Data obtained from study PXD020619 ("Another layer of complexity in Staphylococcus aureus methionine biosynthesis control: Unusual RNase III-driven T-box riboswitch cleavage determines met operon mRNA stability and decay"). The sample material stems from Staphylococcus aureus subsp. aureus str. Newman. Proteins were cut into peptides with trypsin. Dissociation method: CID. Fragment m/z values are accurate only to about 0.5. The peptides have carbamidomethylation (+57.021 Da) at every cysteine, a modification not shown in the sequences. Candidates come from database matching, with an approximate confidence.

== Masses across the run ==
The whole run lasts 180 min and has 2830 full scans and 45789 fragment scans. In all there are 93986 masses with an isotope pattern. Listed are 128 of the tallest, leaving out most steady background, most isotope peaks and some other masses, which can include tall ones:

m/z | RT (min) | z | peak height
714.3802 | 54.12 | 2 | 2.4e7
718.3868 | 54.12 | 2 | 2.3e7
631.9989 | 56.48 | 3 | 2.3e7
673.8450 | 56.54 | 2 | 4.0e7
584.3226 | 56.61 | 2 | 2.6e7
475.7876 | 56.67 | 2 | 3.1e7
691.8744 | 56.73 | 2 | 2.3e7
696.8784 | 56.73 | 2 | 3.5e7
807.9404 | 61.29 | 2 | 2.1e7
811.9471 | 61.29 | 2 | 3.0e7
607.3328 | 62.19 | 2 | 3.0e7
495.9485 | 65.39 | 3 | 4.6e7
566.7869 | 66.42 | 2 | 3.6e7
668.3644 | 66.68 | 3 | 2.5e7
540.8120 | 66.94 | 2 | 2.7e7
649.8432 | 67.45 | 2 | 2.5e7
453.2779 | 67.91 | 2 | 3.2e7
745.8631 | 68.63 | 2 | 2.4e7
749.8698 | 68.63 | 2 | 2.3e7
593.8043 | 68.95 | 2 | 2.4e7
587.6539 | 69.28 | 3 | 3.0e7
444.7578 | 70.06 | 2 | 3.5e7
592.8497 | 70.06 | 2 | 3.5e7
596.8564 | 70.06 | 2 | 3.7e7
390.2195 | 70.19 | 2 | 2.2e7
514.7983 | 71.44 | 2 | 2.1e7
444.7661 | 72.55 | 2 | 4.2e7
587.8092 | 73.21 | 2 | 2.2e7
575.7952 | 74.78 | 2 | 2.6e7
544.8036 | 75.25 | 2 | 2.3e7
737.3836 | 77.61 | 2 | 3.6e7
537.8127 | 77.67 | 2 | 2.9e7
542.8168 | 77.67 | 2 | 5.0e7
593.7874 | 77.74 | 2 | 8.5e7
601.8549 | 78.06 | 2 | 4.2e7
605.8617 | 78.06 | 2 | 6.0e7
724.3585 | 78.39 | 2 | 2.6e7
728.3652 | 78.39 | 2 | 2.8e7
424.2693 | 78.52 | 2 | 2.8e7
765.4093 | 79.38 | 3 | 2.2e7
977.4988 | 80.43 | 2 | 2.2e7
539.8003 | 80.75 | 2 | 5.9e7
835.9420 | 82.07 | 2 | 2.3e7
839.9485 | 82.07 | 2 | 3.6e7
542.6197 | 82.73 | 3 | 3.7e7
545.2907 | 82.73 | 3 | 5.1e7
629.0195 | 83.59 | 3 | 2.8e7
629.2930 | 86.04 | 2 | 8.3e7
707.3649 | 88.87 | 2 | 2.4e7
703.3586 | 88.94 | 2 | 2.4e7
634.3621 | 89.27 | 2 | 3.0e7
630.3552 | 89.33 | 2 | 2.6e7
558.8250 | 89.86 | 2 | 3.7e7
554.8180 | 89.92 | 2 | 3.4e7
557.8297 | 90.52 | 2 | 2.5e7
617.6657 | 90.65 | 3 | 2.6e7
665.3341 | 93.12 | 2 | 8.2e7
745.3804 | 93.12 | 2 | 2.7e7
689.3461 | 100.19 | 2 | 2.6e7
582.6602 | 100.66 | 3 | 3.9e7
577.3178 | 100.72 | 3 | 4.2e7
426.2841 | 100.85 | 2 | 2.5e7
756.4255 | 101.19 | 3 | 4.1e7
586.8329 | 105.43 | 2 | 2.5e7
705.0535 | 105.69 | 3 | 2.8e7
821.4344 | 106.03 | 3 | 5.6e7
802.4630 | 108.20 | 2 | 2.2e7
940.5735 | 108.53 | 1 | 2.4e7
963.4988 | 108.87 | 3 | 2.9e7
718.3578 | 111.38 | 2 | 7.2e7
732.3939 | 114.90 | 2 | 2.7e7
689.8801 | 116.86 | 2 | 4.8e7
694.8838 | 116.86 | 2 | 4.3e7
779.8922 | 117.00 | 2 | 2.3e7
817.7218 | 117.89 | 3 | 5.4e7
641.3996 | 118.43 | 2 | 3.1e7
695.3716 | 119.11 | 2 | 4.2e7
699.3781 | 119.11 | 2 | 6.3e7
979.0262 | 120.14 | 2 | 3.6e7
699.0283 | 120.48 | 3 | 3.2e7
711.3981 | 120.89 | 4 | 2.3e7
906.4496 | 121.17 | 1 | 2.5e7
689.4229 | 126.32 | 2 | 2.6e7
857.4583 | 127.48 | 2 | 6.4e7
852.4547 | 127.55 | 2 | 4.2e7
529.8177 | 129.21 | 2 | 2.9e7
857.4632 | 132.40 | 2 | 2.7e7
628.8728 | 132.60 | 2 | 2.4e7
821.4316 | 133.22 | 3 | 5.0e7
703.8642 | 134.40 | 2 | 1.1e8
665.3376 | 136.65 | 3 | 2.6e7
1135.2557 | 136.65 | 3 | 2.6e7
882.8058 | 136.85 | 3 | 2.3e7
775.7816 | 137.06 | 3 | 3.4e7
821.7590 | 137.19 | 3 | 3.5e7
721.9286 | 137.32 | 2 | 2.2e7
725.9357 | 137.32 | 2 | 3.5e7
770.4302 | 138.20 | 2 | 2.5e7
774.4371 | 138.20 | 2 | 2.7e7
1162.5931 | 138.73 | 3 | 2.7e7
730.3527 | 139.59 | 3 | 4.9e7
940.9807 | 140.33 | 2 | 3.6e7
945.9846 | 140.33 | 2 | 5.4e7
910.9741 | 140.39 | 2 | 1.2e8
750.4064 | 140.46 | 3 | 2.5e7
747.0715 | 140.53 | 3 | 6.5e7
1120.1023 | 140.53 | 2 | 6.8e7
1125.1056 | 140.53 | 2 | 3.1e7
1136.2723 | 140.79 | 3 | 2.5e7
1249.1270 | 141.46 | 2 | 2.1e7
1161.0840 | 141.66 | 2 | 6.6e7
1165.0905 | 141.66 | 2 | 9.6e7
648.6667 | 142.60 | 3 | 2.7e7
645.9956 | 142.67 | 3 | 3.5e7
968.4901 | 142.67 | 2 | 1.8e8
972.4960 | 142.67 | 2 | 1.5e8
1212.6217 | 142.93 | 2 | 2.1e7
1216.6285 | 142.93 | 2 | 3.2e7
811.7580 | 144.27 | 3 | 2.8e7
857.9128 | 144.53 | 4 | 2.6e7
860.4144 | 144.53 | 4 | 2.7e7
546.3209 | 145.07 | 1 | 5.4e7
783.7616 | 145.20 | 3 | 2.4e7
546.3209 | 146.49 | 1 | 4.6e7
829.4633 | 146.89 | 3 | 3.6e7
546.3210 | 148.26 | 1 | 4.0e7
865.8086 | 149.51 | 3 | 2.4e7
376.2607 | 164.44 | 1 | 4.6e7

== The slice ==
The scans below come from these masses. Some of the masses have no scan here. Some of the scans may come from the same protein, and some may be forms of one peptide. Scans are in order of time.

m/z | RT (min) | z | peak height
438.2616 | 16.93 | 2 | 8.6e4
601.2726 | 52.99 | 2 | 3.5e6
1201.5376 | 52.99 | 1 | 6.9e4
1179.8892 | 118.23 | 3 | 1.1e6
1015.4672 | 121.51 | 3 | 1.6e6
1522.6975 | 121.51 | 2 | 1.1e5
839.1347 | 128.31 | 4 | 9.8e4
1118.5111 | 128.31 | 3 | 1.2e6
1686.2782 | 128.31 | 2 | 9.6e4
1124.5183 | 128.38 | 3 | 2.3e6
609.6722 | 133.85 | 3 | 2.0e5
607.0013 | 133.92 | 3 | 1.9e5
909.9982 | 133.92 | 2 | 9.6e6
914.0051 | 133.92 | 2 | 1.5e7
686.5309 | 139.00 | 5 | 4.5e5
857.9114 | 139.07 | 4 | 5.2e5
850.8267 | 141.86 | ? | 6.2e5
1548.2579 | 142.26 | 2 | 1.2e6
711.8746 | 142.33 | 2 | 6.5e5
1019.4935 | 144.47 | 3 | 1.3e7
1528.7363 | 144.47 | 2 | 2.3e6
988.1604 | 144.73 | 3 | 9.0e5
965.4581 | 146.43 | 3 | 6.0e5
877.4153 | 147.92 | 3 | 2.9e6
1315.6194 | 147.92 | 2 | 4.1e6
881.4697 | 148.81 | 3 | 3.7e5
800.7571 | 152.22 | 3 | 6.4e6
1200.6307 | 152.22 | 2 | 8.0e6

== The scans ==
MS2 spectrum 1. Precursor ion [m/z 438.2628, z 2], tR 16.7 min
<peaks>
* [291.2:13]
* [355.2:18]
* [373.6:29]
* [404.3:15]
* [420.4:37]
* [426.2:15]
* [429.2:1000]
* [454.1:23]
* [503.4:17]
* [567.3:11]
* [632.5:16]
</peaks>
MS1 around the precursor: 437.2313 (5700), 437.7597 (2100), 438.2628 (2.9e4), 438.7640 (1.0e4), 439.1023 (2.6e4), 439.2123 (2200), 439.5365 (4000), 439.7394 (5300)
Top candidate: ENEVIK[Label:13C(6)15N(2)]K[Label:13C(6)15N(2)]
Probability: 0.90
Competing matches: n/a
From: Glutamine synthetase (glnA, P0A040)
Fragment annotation: 291.2 = y2 | 355.2 = b3-H2O | 373.6 = y6²⁺ | 404.3 = y3 | 429.2 = p-H2O²⁺ | 454.1 = b4-H2O | 567.3 = b5-H2O

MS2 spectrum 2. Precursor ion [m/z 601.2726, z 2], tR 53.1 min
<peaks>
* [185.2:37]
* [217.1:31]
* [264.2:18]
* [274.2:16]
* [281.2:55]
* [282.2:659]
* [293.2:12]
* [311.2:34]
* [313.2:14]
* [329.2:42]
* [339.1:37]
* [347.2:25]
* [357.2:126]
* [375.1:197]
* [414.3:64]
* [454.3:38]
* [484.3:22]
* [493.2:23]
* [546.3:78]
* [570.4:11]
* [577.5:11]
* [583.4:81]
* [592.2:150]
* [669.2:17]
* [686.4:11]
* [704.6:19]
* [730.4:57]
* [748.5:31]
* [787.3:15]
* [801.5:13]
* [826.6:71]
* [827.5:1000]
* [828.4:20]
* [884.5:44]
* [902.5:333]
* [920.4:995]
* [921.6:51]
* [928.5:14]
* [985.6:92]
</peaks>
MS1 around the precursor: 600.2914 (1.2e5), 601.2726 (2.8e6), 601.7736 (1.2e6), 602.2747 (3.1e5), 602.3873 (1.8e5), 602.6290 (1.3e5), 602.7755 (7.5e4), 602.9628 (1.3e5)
Top candidate: TDGTPFEGDPR[Label:13C(6)15N(4)]
Probability: 0.99
Competing matches: n/a
From: Glutamine synthetase (glnA, P0A040)
Fragment annotation: 185.2 = y1 | 217.1 = b2 | 282.2 = y2 | 347.2 = a4 | 357.2 = b4-H2O | 375.1 = b4 | 414.3 = y7²⁺ | 484.3 = y9-H2O²⁺ | 583.4 = y5 | 592.2 = p-H2O²⁺ | 748.5 = b7 | 827.5 = y7 | 828.4 = y7 13C | 902.5 = b9-H2O | 920.4 = b9 | 921.6 = b9 13C | 985.6 = y9

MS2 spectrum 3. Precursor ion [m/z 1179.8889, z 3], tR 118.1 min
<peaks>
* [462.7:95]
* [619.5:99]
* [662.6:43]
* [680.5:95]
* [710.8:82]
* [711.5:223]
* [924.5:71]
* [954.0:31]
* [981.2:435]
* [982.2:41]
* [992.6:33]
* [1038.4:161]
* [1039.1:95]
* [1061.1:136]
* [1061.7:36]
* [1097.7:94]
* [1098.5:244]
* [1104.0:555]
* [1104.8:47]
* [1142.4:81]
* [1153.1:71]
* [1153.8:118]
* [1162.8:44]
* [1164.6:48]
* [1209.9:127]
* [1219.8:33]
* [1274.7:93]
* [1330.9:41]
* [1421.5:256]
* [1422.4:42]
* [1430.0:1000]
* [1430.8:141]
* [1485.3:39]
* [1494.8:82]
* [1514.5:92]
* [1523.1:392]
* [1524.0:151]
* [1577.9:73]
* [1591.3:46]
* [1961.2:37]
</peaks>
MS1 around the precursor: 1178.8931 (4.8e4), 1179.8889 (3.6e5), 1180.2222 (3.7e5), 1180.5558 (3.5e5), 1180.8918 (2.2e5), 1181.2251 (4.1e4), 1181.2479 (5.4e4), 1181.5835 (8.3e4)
Top candidate: LDEK[Label:13C(6)15N(2)]GEPTLELNDDGGYFDLAPTDLGENCR[Label:13C(6)15N(4)]R[Label:13C(6)15N(4)]
Probability: 0.90
Competing matches: n/a
From: Glutamine synthetase (glnA, P0A040)
Fragment annotation: 462.7 = y7²⁺ | 619.5 = y10²⁺ | 680.5 = b6 | 711.5 = y12²⁺ | 924.5 = y7 | 981.2 = y17²⁺ | 992.6 = b18-H2O²⁺ | 1038.4 = y18²⁺ | 1061.1 = y28³⁺ | 1104.0 = y29³⁺ | 1153.1 = y20²⁺ | 1209.9 = y21²⁺ | 1330.9 = y23²⁺ | 1421.5 = y12 | 1422.4 = y12 13C | 1430.0 = y25²⁺ | 1485.3 = y26-H2O²⁺ | 1514.5 = b28²⁺ | 1523.1 = y27²⁺ | 1577.9 = b14

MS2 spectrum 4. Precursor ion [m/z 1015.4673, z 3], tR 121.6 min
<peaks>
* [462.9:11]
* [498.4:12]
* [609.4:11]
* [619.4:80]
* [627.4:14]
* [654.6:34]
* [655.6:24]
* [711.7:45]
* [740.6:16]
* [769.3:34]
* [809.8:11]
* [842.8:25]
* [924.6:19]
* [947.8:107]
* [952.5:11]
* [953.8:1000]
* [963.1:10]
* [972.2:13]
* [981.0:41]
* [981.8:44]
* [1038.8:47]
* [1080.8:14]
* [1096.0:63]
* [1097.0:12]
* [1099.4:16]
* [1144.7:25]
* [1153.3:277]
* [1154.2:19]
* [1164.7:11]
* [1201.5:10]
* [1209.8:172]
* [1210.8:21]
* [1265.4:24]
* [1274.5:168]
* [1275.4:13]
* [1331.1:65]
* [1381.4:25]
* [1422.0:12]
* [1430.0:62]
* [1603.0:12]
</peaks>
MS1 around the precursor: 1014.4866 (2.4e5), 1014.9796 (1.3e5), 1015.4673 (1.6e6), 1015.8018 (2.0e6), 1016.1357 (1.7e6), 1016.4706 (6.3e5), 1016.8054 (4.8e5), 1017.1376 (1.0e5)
Compared with scan 3, this peptide measures about 493.26 Da lighter. Recurring here: that scan's y10²⁺, y12²⁺, y17²⁺, y18²⁺, y20²⁺, y21²⁺, y23²⁺ and y25²⁺.
Top candidate: GEPTLELNDDGGYFDLAPTDLGENCR[Label:13C(6)15N(4)]R[Label:13C(6)15N(4)]
Probability: 0.99
Competing matches: n/a
From: Glutamine synthetase (glnA, P0A040)
Fragment annotation: 619.4 = y10²⁺ | 711.7 = y12²⁺ | 842.8 = y14²⁺ | 947.8 = y25-H2O³⁺ or y25-NH3³⁺ | 953.8 = y25³⁺ | 981.0 = y17²⁺ | 1038.8 = y18²⁺ | 1096.0 = y19²⁺ | 1153.3 = y20²⁺ | 1209.8 = y21²⁺ | 1274.5 = y22²⁺ | 1331.1 = y23²⁺ | 1381.4 = y24²⁺ | 1430.0 = y25²⁺

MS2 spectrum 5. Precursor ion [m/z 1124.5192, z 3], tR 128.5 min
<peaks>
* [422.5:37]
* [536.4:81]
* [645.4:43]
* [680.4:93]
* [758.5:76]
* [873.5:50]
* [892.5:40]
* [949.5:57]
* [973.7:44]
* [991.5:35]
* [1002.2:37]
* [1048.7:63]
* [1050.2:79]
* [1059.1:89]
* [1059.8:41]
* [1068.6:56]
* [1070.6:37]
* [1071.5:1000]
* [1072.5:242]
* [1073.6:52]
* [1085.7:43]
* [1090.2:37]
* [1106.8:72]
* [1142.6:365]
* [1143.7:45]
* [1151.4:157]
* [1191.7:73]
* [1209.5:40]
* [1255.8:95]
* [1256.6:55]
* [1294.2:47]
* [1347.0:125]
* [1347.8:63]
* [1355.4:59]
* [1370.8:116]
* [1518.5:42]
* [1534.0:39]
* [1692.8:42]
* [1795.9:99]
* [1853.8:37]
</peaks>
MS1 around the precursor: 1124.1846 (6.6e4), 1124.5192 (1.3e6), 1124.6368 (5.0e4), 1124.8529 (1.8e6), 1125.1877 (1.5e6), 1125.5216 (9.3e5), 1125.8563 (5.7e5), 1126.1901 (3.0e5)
Against scan 3, the neutral mass is about 166.11 Da lighter. Recurring here: scan 3's b6. Moved by the same mass, divided by the ion's charge: that scan's y7 to 758.5 (y6 here), y10²⁺ to 536.4 (y9²⁺ here), y12 to 1255.8 (y11 here), y25²⁺ to 1347.0 (y24²⁺ here), y29³⁺ to 1048.7 (y28³⁺ here).
Top candidate: LDEK[Label:13C(6)15N(2)]GEPTLELNDDGGYFDLAPTDLGENCR[Label:13C(6)15N(4)]
Probability: 0.90
Competing matches: n/a
From: Glutamine synthetase (glnA, P0A040)
Fragment annotation: 536.4 = y9²⁺ | 645.4 = y5 | 680.4 = b6 | 758.5 = y6 | 873.5 = y7 | 973.7 = b9-H2O | 991.5 = b9 | 1048.7 = y28³⁺ | 1050.2 = b19-H2O²⁺ | 1059.1 = b19²⁺ | 1071.5 = y9 | 1072.5 = y9 13C | 1106.8 = b20-H2O²⁺ | 1142.6 = y10 | 1143.7 = y10 13C | 1151.4 = b21²⁺ | 1255.8 = y11 | 1256.6 = y11 13C | 1347.0 = y24²⁺ | 1347.8 = b12 | 1355.4 = b25-H2O²⁺ | 1370.8 = y12

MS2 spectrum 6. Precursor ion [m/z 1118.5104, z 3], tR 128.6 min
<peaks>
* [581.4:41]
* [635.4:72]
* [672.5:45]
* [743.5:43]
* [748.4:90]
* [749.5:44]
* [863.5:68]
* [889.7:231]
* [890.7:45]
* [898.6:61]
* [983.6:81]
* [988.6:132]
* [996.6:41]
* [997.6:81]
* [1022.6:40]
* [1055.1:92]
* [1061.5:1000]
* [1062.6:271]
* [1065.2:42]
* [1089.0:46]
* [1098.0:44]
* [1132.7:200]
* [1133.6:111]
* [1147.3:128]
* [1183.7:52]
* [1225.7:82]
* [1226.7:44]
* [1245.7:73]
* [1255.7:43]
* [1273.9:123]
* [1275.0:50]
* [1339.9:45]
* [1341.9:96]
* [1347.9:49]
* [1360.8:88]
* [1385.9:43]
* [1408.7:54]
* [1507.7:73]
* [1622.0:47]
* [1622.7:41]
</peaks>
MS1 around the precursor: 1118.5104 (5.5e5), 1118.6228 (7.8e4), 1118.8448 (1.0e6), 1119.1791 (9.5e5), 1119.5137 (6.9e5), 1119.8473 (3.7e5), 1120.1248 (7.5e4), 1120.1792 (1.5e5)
Top candidate: LDEKGEPTLELNDDGGYFDLAPTDLGENCR
Probability: 0.90
Competing matches: n/a
From: Glutamine synthetase (glnA, P0A040)
Fragment annotation: 635.4 = y5 | 672.5 = b6 | 748.4 = y6 | 749.5 = y6 13C | 863.5 = y7 | 983.6 = b9 | 988.6 = b18-H2O²⁺ | 997.6 = b18²⁺ | 1055.1 = b19²⁺ | 1061.5 = y9 | 1062.6 = y9 13C | 1065.2 = y19²⁺ | 1132.7 = y10 | 1133.6 = y10 13C | 1147.3 = b21²⁺ | 1225.7 = b11 | 1226.7 = b11 13C | 1245.7 = y11 | 1339.9 = b12 | 1341.9 = y24²⁺ | 1360.8 = y12 | 1507.7 = y13

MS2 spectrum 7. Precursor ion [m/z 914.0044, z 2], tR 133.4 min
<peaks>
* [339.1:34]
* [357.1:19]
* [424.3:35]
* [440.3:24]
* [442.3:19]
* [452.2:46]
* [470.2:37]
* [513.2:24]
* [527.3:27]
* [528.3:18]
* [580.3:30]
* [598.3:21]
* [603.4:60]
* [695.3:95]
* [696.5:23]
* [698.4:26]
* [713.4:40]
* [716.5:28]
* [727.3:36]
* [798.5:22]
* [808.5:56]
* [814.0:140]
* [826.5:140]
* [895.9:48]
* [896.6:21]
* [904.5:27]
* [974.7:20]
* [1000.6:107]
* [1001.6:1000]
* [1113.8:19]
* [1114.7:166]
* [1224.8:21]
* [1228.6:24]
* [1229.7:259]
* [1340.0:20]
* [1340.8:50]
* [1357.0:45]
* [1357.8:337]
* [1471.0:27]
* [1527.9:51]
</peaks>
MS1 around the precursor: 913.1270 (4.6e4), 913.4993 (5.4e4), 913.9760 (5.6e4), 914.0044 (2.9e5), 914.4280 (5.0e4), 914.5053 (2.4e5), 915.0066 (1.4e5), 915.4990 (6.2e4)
Top candidate: EAVGIQDLPSTLYTALK[Label:13C(6)15N(2)]
Probability: 0.99
Competing matches: n/a
From: Glutamine synthetase (glnA, P0A040)
Fragment annotation: 339.1 = b4-H2O | 440.3 = y4 | 442.3 = a5 | 452.2 = b5-H2O | 470.2 = b5 | 580.3 = b6-H2O | 598.3 = b6 | 603.4 = y5 | 695.3 = b7-H2O | 698.4 = y6-H2O | 713.4 = b7 | 716.5 = y6 | 798.5 = a8 | 808.5 = b8-H2O | 814.0 = y15²⁺ | 826.5 = b8 | 904.5 = y8 | 1001.6 = y9 | 1114.7 = y10 | 1224.8 = b12 | 1229.7 = y11 | 1340.8 = y12-NH3 | 1357.8 = y12 | 1527.9 = y14

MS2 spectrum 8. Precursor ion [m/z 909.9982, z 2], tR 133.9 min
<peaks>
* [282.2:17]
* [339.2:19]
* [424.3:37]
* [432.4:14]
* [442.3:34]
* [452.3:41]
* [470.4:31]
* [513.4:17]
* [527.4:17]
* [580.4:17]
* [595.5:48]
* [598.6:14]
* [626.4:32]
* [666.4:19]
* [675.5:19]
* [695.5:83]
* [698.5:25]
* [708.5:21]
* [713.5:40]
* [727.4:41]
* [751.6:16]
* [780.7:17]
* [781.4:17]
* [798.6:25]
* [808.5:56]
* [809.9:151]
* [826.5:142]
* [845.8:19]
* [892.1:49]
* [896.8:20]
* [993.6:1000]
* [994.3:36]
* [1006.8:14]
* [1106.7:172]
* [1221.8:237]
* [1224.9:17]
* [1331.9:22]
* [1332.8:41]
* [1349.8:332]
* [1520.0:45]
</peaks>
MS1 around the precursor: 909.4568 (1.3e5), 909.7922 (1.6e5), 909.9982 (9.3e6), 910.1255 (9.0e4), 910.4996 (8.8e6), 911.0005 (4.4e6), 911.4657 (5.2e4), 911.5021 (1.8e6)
Against scan 7, this peptide measures about 8.01 Da lighter. Shared peaks include scan 7's b5, b7 and b8. Shifted by that mass: scan 7's y4 to 432.4, y5 to 595.5, y6 to 708.5, y9 to 993.6, y10 to 1106.7.
Top candidate: EAVGIQDLPSTLYTALK
Probability: 0.99
Competing matches: n/a
From: Glutamine synthetase (glnA, P0A040)
Fragment annotation: 432.4 = y4 | 442.3 = a5 | 452.3 = b5-H2O | 470.4 = b5 | 580.4 = b6-H2O | 595.5 = y5 | 695.5 = b7-H2O | 708.5 = y6 | 713.5 = b7 | 798.6 = a8 | 808.5 = b8-H2O | 809.9 = y15²⁺ | 826.5 = b8 | 993.6 = y9 | 1106.7 = y10 | 1221.8 = y11 | 1331.9 = y12-H2O | 1332.8 = y12-NH3 | 1349.8 = y12 | 1520.0 = y14

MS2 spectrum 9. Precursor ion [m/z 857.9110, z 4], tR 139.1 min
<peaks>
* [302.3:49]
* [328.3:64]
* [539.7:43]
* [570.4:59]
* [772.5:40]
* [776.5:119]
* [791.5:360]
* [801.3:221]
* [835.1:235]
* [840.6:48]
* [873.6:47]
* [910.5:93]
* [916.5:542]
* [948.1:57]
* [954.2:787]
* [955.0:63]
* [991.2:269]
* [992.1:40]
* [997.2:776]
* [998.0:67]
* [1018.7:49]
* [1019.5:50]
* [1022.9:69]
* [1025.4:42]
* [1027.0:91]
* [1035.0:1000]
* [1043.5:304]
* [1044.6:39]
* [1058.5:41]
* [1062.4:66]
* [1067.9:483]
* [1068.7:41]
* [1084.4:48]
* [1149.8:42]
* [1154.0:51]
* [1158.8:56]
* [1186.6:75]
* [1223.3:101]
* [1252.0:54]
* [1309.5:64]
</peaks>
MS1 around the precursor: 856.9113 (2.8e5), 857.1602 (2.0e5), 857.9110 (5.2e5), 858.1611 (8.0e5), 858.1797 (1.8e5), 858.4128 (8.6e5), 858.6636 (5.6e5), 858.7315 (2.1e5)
Top candidate: DIVLELEDMGFDIEASHHEVAPGQHEIDFK[Label:13C(6)15N(2)]
Probability: 0.90
Competing matches: n/a
From: Glutamine synthetase (glnA, P0A040)
Fragment annotation: 302.3 = y2 | 328.3 = b3 | 539.7 = y9²⁺ | 570.4 = b5 | 791.5 = y21³⁺ | 835.1 = y22³⁺ | 916.5 = y24³⁺ | 954.2 = y25³⁺ | 991.2 = y26-H2O³⁺ or y26-NH3³⁺ | 997.2 = y26³⁺ | 1035.0 = y27³⁺ | 1043.5 = b28³⁺ | 1058.5 = b9 | 1067.9 = y28³⁺ | 1149.8 = y10

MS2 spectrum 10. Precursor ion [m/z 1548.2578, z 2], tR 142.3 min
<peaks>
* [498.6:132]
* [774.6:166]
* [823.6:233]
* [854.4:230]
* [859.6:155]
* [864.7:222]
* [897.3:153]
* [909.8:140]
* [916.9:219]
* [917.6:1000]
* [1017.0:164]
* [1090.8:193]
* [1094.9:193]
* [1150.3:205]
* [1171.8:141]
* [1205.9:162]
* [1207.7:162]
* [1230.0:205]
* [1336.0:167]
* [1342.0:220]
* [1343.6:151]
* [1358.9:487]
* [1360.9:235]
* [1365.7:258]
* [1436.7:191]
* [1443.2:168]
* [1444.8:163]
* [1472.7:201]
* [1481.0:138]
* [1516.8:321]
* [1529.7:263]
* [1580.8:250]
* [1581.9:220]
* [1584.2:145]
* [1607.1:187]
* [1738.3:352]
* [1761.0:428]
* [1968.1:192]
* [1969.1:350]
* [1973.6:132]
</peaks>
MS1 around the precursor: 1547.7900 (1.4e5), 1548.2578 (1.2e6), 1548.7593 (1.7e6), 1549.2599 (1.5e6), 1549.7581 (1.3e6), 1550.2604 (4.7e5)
Top candidate: GK[Label:13C(6)15N(2)]ENAFFDPNTEMGLTETAYQFTAGVLK[Label:13C(6)15N(2)]
Probability: 0.80
Competing matches: n/a
From: Glutamine synthetase (glnA, P0A040), if the peptide is right
Fragment annotation: 774.6 = a7 | 917.6 = b8 | 1230.0 = b11 | 1336.0 = y12 | 1358.9 = b12 | 1436.7 = y13 | 1472.7 = b13-NH3 | 1529.7 = b14-NH3 | 1607.1 = y15 | 1738.3 = y16 | 1761.0 = b16 | 1968.1 = y18

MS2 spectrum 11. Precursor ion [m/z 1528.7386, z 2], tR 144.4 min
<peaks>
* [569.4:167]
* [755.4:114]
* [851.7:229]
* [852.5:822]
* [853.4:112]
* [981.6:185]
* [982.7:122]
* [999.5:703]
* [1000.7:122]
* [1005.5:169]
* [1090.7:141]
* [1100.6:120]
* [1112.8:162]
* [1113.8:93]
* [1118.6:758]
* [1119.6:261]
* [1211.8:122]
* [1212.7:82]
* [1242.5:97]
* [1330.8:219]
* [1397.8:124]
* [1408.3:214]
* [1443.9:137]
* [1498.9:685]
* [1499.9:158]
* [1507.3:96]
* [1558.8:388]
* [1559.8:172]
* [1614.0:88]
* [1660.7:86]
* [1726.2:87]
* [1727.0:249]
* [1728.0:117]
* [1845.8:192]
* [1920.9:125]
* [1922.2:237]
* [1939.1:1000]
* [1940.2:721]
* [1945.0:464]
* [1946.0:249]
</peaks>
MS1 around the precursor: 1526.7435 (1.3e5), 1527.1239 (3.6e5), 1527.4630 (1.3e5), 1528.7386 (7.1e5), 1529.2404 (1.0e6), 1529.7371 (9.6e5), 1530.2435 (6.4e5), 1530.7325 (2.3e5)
Top candidate: IEESDMYLHPDLDTWVIFPWTAGQGK[Label:13C(6)15N(2)]
Probability: 0.99
Competing matches: n/a
From: Glutamine synthetase (glnA, P0A040)
Fragment annotation: 569.4 = y6 | 755.4 = y7 | 852.5 = y8 | 853.4 = y8 13C | 981.6 = b8 or y9-H2O | 999.5 = y9 | 1090.7 = a9 | 1100.6 = b9-H2O | 1112.8 = y10 | 1113.8 = y10 13C | 1118.6 = b9 | 1119.6 = b9 13C | 1211.8 = y11 | 1212.7 = y11 13C | 1242.5 = y21²⁺ | 1330.8 = b11 or b22²⁺ | 1397.8 = y12 | 1498.9 = y13 | 1499.9 = y13 13C | 1558.8 = b13 | 1559.8 = b13 13C | 1614.0 = y14 | 1727.0 = y15 | 1728.0 = y15 13C | 1845.8 = b15 | 1939.1 = y17 | 1940.2 = y17 13C | 1945.0 = b16 | 1946.0 = b16 13C

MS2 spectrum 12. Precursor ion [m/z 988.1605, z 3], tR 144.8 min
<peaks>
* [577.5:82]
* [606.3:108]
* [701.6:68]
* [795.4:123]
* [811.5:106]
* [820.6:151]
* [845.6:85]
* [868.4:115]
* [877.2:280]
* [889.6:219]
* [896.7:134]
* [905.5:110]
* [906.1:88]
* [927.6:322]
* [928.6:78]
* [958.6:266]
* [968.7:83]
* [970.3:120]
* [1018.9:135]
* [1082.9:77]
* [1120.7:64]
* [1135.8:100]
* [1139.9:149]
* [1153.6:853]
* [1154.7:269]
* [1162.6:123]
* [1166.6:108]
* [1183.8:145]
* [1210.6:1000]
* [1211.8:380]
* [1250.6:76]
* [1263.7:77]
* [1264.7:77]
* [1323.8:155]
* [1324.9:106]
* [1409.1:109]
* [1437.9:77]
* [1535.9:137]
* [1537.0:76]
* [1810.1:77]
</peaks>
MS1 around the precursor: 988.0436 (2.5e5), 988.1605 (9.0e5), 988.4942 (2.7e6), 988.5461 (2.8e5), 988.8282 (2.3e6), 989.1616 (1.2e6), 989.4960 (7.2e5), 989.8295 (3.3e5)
Top candidate: VLKEMEDLGFTDFNLGPEPEFFLFK
Probability: 0.90
Competing matches: n/a
From: Glutamine synthetase (glnA, P0A040)
Fragment annotation: 577.5 = y9²⁺ | 701.6 = y5 | 811.5 = b14-H2O²⁺ | 820.6 = b14²⁺ | 845.6 = b7 | 877.2 = b15²⁺ | 896.7 = b16-H2O²⁺ | 905.5 = b16²⁺ | 927.6 = y7 | 928.6 = y7 13C | 958.6 = b8 | 1018.9 = b18²⁺ | 1153.6 = y9 | 1154.7 = y9 13C | 1162.6 = b10 | 1210.6 = y10 | 1211.8 = y10 13C | 1263.7 = b11 | 1264.7 = b11 13C | 1323.8 = y11 | 1324.9 = y11 13C | 1409.1 = b24²⁺ | 1437.9 = y12 | 1810.1 = b16

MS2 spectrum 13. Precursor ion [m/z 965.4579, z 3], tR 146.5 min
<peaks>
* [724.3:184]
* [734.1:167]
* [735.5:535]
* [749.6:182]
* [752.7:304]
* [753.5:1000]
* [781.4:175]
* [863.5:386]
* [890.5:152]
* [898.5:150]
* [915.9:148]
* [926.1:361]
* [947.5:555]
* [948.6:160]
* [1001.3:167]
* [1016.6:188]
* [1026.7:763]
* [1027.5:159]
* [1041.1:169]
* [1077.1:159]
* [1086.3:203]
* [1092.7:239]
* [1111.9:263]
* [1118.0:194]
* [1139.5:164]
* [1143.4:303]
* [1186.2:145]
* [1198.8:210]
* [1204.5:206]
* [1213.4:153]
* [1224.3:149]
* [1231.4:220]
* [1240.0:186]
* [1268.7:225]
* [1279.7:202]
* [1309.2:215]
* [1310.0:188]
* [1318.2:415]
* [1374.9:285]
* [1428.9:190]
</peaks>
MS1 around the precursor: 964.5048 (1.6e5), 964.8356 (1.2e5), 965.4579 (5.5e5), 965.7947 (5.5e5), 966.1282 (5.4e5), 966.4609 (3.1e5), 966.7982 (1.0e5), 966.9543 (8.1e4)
Top candidate: ENAFFDPNTEMGLTETAYQFTAGVLK
Probability: 0.90
Competing matches: n/a
From: Glutamine synthetase (glnA, P0A040)
Fragment annotation: 724.3 = b6 | 734.1 = b13²⁺ | 735.5 = y7 | 863.5 = y8 | 890.5 = b16-H2O²⁺ | 926.1 = b17-H2O²⁺ | 1016.6 = b18²⁺ | 1026.7 = y9 | 1086.3 = y20²⁺ | 1143.4 = y21²⁺ | 1198.8 = y11 | 1204.5 = b21²⁺ | 1231.4 = b22-H2O²⁺ | 1268.7 = b23²⁺ | 1309.2 = b24-H2O²⁺ | 1318.2 = b24²⁺ | 1428.9 = y13

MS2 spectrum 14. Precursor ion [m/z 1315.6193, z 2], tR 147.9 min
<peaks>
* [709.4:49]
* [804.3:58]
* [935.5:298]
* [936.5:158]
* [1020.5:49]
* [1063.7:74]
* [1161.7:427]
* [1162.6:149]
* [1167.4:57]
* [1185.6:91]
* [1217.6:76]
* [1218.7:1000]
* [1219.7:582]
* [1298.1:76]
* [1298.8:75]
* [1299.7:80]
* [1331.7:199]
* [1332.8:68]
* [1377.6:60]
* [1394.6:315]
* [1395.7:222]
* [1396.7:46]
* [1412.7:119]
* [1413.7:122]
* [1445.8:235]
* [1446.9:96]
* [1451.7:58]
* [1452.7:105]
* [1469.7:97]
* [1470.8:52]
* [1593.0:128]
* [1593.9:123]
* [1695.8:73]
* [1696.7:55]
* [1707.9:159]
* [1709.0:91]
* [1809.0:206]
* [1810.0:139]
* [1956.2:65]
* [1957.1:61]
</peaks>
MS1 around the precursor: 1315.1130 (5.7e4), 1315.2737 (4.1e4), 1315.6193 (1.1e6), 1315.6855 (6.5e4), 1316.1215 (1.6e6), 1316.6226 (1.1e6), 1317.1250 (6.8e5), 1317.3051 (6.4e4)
Top candidate: EMEDLGFTDFNLGPEPEFFLFK[Label:13C(6)15N(2)]
Probability: 0.99
Competing matches: n/a
From: Glutamine synthetase (glnA, P0A040)
Fragment annotation: 709.4 = y5 | 804.3 = b7-H2O | 935.5 = y7 | 936.5 = y7 13C | 1020.5 = b9-H2O | 1063.7 = y18²⁺ | 1161.7 = y9 | 1162.6 = y9 13C | 1167.4 = b10-H2O | 1185.6 = b10 or y20²⁺ | 1218.7 = y10 | 1219.7 = y10 13C | 1299.7 = b11 | 1331.7 = y11 | 1332.8 = y11 13C | 1394.6 = b12-H2O | 1412.7 = b12 | 1413.7 = b12 13C | 1445.8 = y12 | 1446.9 = y12 13C | 1451.7 = b13-H2O | 1452.7 = b13-NH3 | 1469.7 = b13 | 1470.8 = b13 13C | 1593.0 = y13 | 1593.9 = y13 13C | 1695.8 = b15 | 1696.7 = b15 13C | 1707.9 = y14 | 1709.0 = y14 13C | 1809.0 = y15 | 1810.0 = y15 13C | 1956.2 = y16 | 1957.1 = y16 13C

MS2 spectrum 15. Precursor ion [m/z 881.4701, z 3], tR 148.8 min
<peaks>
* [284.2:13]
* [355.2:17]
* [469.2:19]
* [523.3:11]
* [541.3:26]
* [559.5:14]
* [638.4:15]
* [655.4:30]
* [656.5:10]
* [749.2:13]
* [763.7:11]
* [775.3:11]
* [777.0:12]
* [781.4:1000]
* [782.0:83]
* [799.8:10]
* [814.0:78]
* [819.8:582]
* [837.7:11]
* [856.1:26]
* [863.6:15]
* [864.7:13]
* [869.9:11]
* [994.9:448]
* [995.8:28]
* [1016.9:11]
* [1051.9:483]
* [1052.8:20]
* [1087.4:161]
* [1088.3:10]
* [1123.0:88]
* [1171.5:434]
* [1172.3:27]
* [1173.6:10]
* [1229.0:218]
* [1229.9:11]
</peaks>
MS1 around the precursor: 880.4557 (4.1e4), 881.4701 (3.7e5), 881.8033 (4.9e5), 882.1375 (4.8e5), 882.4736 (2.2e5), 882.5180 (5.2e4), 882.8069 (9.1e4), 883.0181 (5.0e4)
Top candidate: SVDPAANPYMALAAILEAGLDGIKNK
Probability: 0.90
Competing matches: n/a
From: Glutamine synthetase (glnA, P0A040)
Fragment annotation: 541.3 = b6 | 655.4 = b7 | 656.5 = b7 13C | 781.4 = y23³⁺ | 819.8 = y24³⁺ | 994.9 = y19²⁺ | 1051.9 = y20²⁺ | 1087.4 = y21²⁺ | 1123.0 = y22²⁺ | 1171.5 = y23²⁺ | 1229.0 = y24²⁺

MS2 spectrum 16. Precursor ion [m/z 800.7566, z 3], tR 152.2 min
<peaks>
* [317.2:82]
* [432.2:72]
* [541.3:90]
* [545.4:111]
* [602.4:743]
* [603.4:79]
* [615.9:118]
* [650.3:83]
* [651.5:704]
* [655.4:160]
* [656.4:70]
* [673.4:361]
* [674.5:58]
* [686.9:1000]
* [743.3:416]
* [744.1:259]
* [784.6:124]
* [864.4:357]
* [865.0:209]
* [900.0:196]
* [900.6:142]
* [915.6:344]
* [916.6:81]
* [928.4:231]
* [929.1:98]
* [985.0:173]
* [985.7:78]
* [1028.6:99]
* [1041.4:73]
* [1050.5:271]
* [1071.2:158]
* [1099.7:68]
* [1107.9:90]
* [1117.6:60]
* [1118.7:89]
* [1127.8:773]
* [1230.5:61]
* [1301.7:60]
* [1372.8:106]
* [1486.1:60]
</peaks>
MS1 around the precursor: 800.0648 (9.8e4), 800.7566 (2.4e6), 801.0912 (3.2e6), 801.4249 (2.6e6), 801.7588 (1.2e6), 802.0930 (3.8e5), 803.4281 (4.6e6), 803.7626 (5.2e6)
Compared with scan 15, the neutral mass is about 242.14 Da lighter. Recurring here: that scan's b6. Shifted by that mass, divided by the ion's charge: scan 15's y23²⁺ to 1050.5 (y21²⁺ here), y24²⁺ to 1107.9 (y22²⁺ here).
Top candidate: SVDPAANPYMALAAILEAGLDGIK
Probability: 0.99
Competing matches: n/a
From: Glutamine synthetase (glnA, P0A040)
Fragment annotation: 317.2 = y3 | 432.2 = y4 | 541.3 = b6 | 545.4 = y5 | 602.4 = y6 | 603.4 = y6 13C | 615.9 = b12²⁺ | 651.5 = b13²⁺ | 655.4 = y7-H2O or b7 | 673.4 = y7 | 674.5 = y7 13C | 686.9 = b14²⁺ | 743.3 = b15²⁺ or y15²⁺ | 864.4 = b17²⁺ | 900.0 = b18²⁺ | 915.6 = y9 | 916.6 = y9 13C | 928.4 = b19²⁺ | 985.0 = b20²⁺ | 1028.6 = y10 | 1050.5 = y21²⁺ | 1071.2 = b22²⁺ | 1099.7 = y11 | 1107.9 = y22²⁺ | 1117.6 = b11 | 1118.7 = b23-H2O²⁺ | 1127.8 = b23²⁺ | 1230.5 = b12 | 1301.7 = b13 | 1372.8 = b14

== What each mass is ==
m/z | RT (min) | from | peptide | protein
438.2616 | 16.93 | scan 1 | ENEVIK[Label:13C(6)15N(2)]K[Label:13C(6)15N(2)] | glnA
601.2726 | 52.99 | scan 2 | TDGTPFEGDPR[Label:13C(6)15N(4)] | glnA
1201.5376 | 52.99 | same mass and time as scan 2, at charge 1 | TDGTPFEGDPR[Label:13C(6)15N(4)] | glnA
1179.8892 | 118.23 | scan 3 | LDEK[Label:13C(6)15N(2)]GEPTLELNDDGGYFDLAPTDLGENCR[Label:13C(6)15N(4)]R[Label:13C(6)15N(4)] | glnA
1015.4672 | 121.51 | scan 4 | GEPTLELNDDGGYFDLAPTDLGENCR[Label:13C(6)15N(4)]R[Label:13C(6)15N(4)] | glnA
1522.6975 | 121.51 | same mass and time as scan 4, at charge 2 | GEPTLELNDDGGYFDLAPTDLGENCR[Label:13C(6)15N(4)]R[Label:13C(6)15N(4)] | glnA
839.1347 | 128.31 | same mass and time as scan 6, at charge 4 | LDEKGEPTLELNDDGGYFDLAPTDLGENCR | glnA
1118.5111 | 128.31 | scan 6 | LDEKGEPTLELNDDGGYFDLAPTDLGENCR | glnA
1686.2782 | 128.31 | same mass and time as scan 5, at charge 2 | LDEK[Label:13C(6)15N(2)]GEPTLELNDDGGYFDLAPTDLGENCR[Label:13C(6)15N(4)] | glnA
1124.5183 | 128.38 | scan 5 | LDEK[Label:13C(6)15N(2)]GEPTLELNDDGGYFDLAPTDLGENCR[Label:13C(6)15N(4)] | glnA
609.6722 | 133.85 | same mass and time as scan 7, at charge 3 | EAVGIQDLPSTLYTALK[Label:13C(6)15N(2)] | glnA
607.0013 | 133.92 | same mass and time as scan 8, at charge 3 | EAVGIQDLPSTLYTALK | glnA
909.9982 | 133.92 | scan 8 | EAVGIQDLPSTLYTALK | glnA
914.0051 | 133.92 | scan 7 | EAVGIQDLPSTLYTALK[Label:13C(6)15N(2)] | glnA
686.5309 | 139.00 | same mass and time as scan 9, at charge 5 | DIVLELEDMGFDIEASHHEVAPGQHEIDFK[Label:13C(6)15N(2)] | glnA
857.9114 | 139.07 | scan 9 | DIVLELEDMGFDIEASHHEVAPGQHEIDFK[Label:13C(6)15N(2)] | glnA
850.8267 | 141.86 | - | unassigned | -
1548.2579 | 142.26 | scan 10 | GK[Label:13C(6)15N(2)]ENAFFDPNTEMGLTETAYQFTAGVLK[Label:13C(6)15N(2)] (uncertain) | glnA, if the peptide is right
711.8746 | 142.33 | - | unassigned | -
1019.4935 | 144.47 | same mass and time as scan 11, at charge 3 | IEESDMYLHPDLDTWVIFPWTAGQGK[Label:13C(6)15N(2)] | glnA
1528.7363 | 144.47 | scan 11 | IEESDMYLHPDLDTWVIFPWTAGQGK[Label:13C(6)15N(2)] | glnA
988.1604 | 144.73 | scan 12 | VLKEMEDLGFTDFNLGPEPEFFLFK | glnA
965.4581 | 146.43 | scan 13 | ENAFFDPNTEMGLTETAYQFTAGVLK | glnA
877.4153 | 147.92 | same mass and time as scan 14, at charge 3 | EMEDLGFTDFNLGPEPEFFLFK[Label:13C(6)15N(2)] | glnA
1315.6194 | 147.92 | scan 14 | EMEDLGFTDFNLGPEPEFFLFK[Label:13C(6)15N(2)] | glnA
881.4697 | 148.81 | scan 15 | SVDPAANPYMALAAILEAGLDGIKNK | glnA
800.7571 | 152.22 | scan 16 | SVDPAANPYMALAAILEAGLDGIK | glnA
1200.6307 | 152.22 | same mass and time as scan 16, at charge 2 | SVDPAANPYMALAAILEAGLDGIK | glnA

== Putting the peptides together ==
- Scans 1, 2, 3, 4, 5, 6, 7, 8, 9, 11, 12, 13, 14, 15 and 16: 13 peptides of Glutamine synthetase (glnA, P0A040). These scans cover residues 65-90, 101-111, 117-202, 257-282, 338-363, 383-399 and 403-409 of its 446 residues. Scan 10 may belong here too.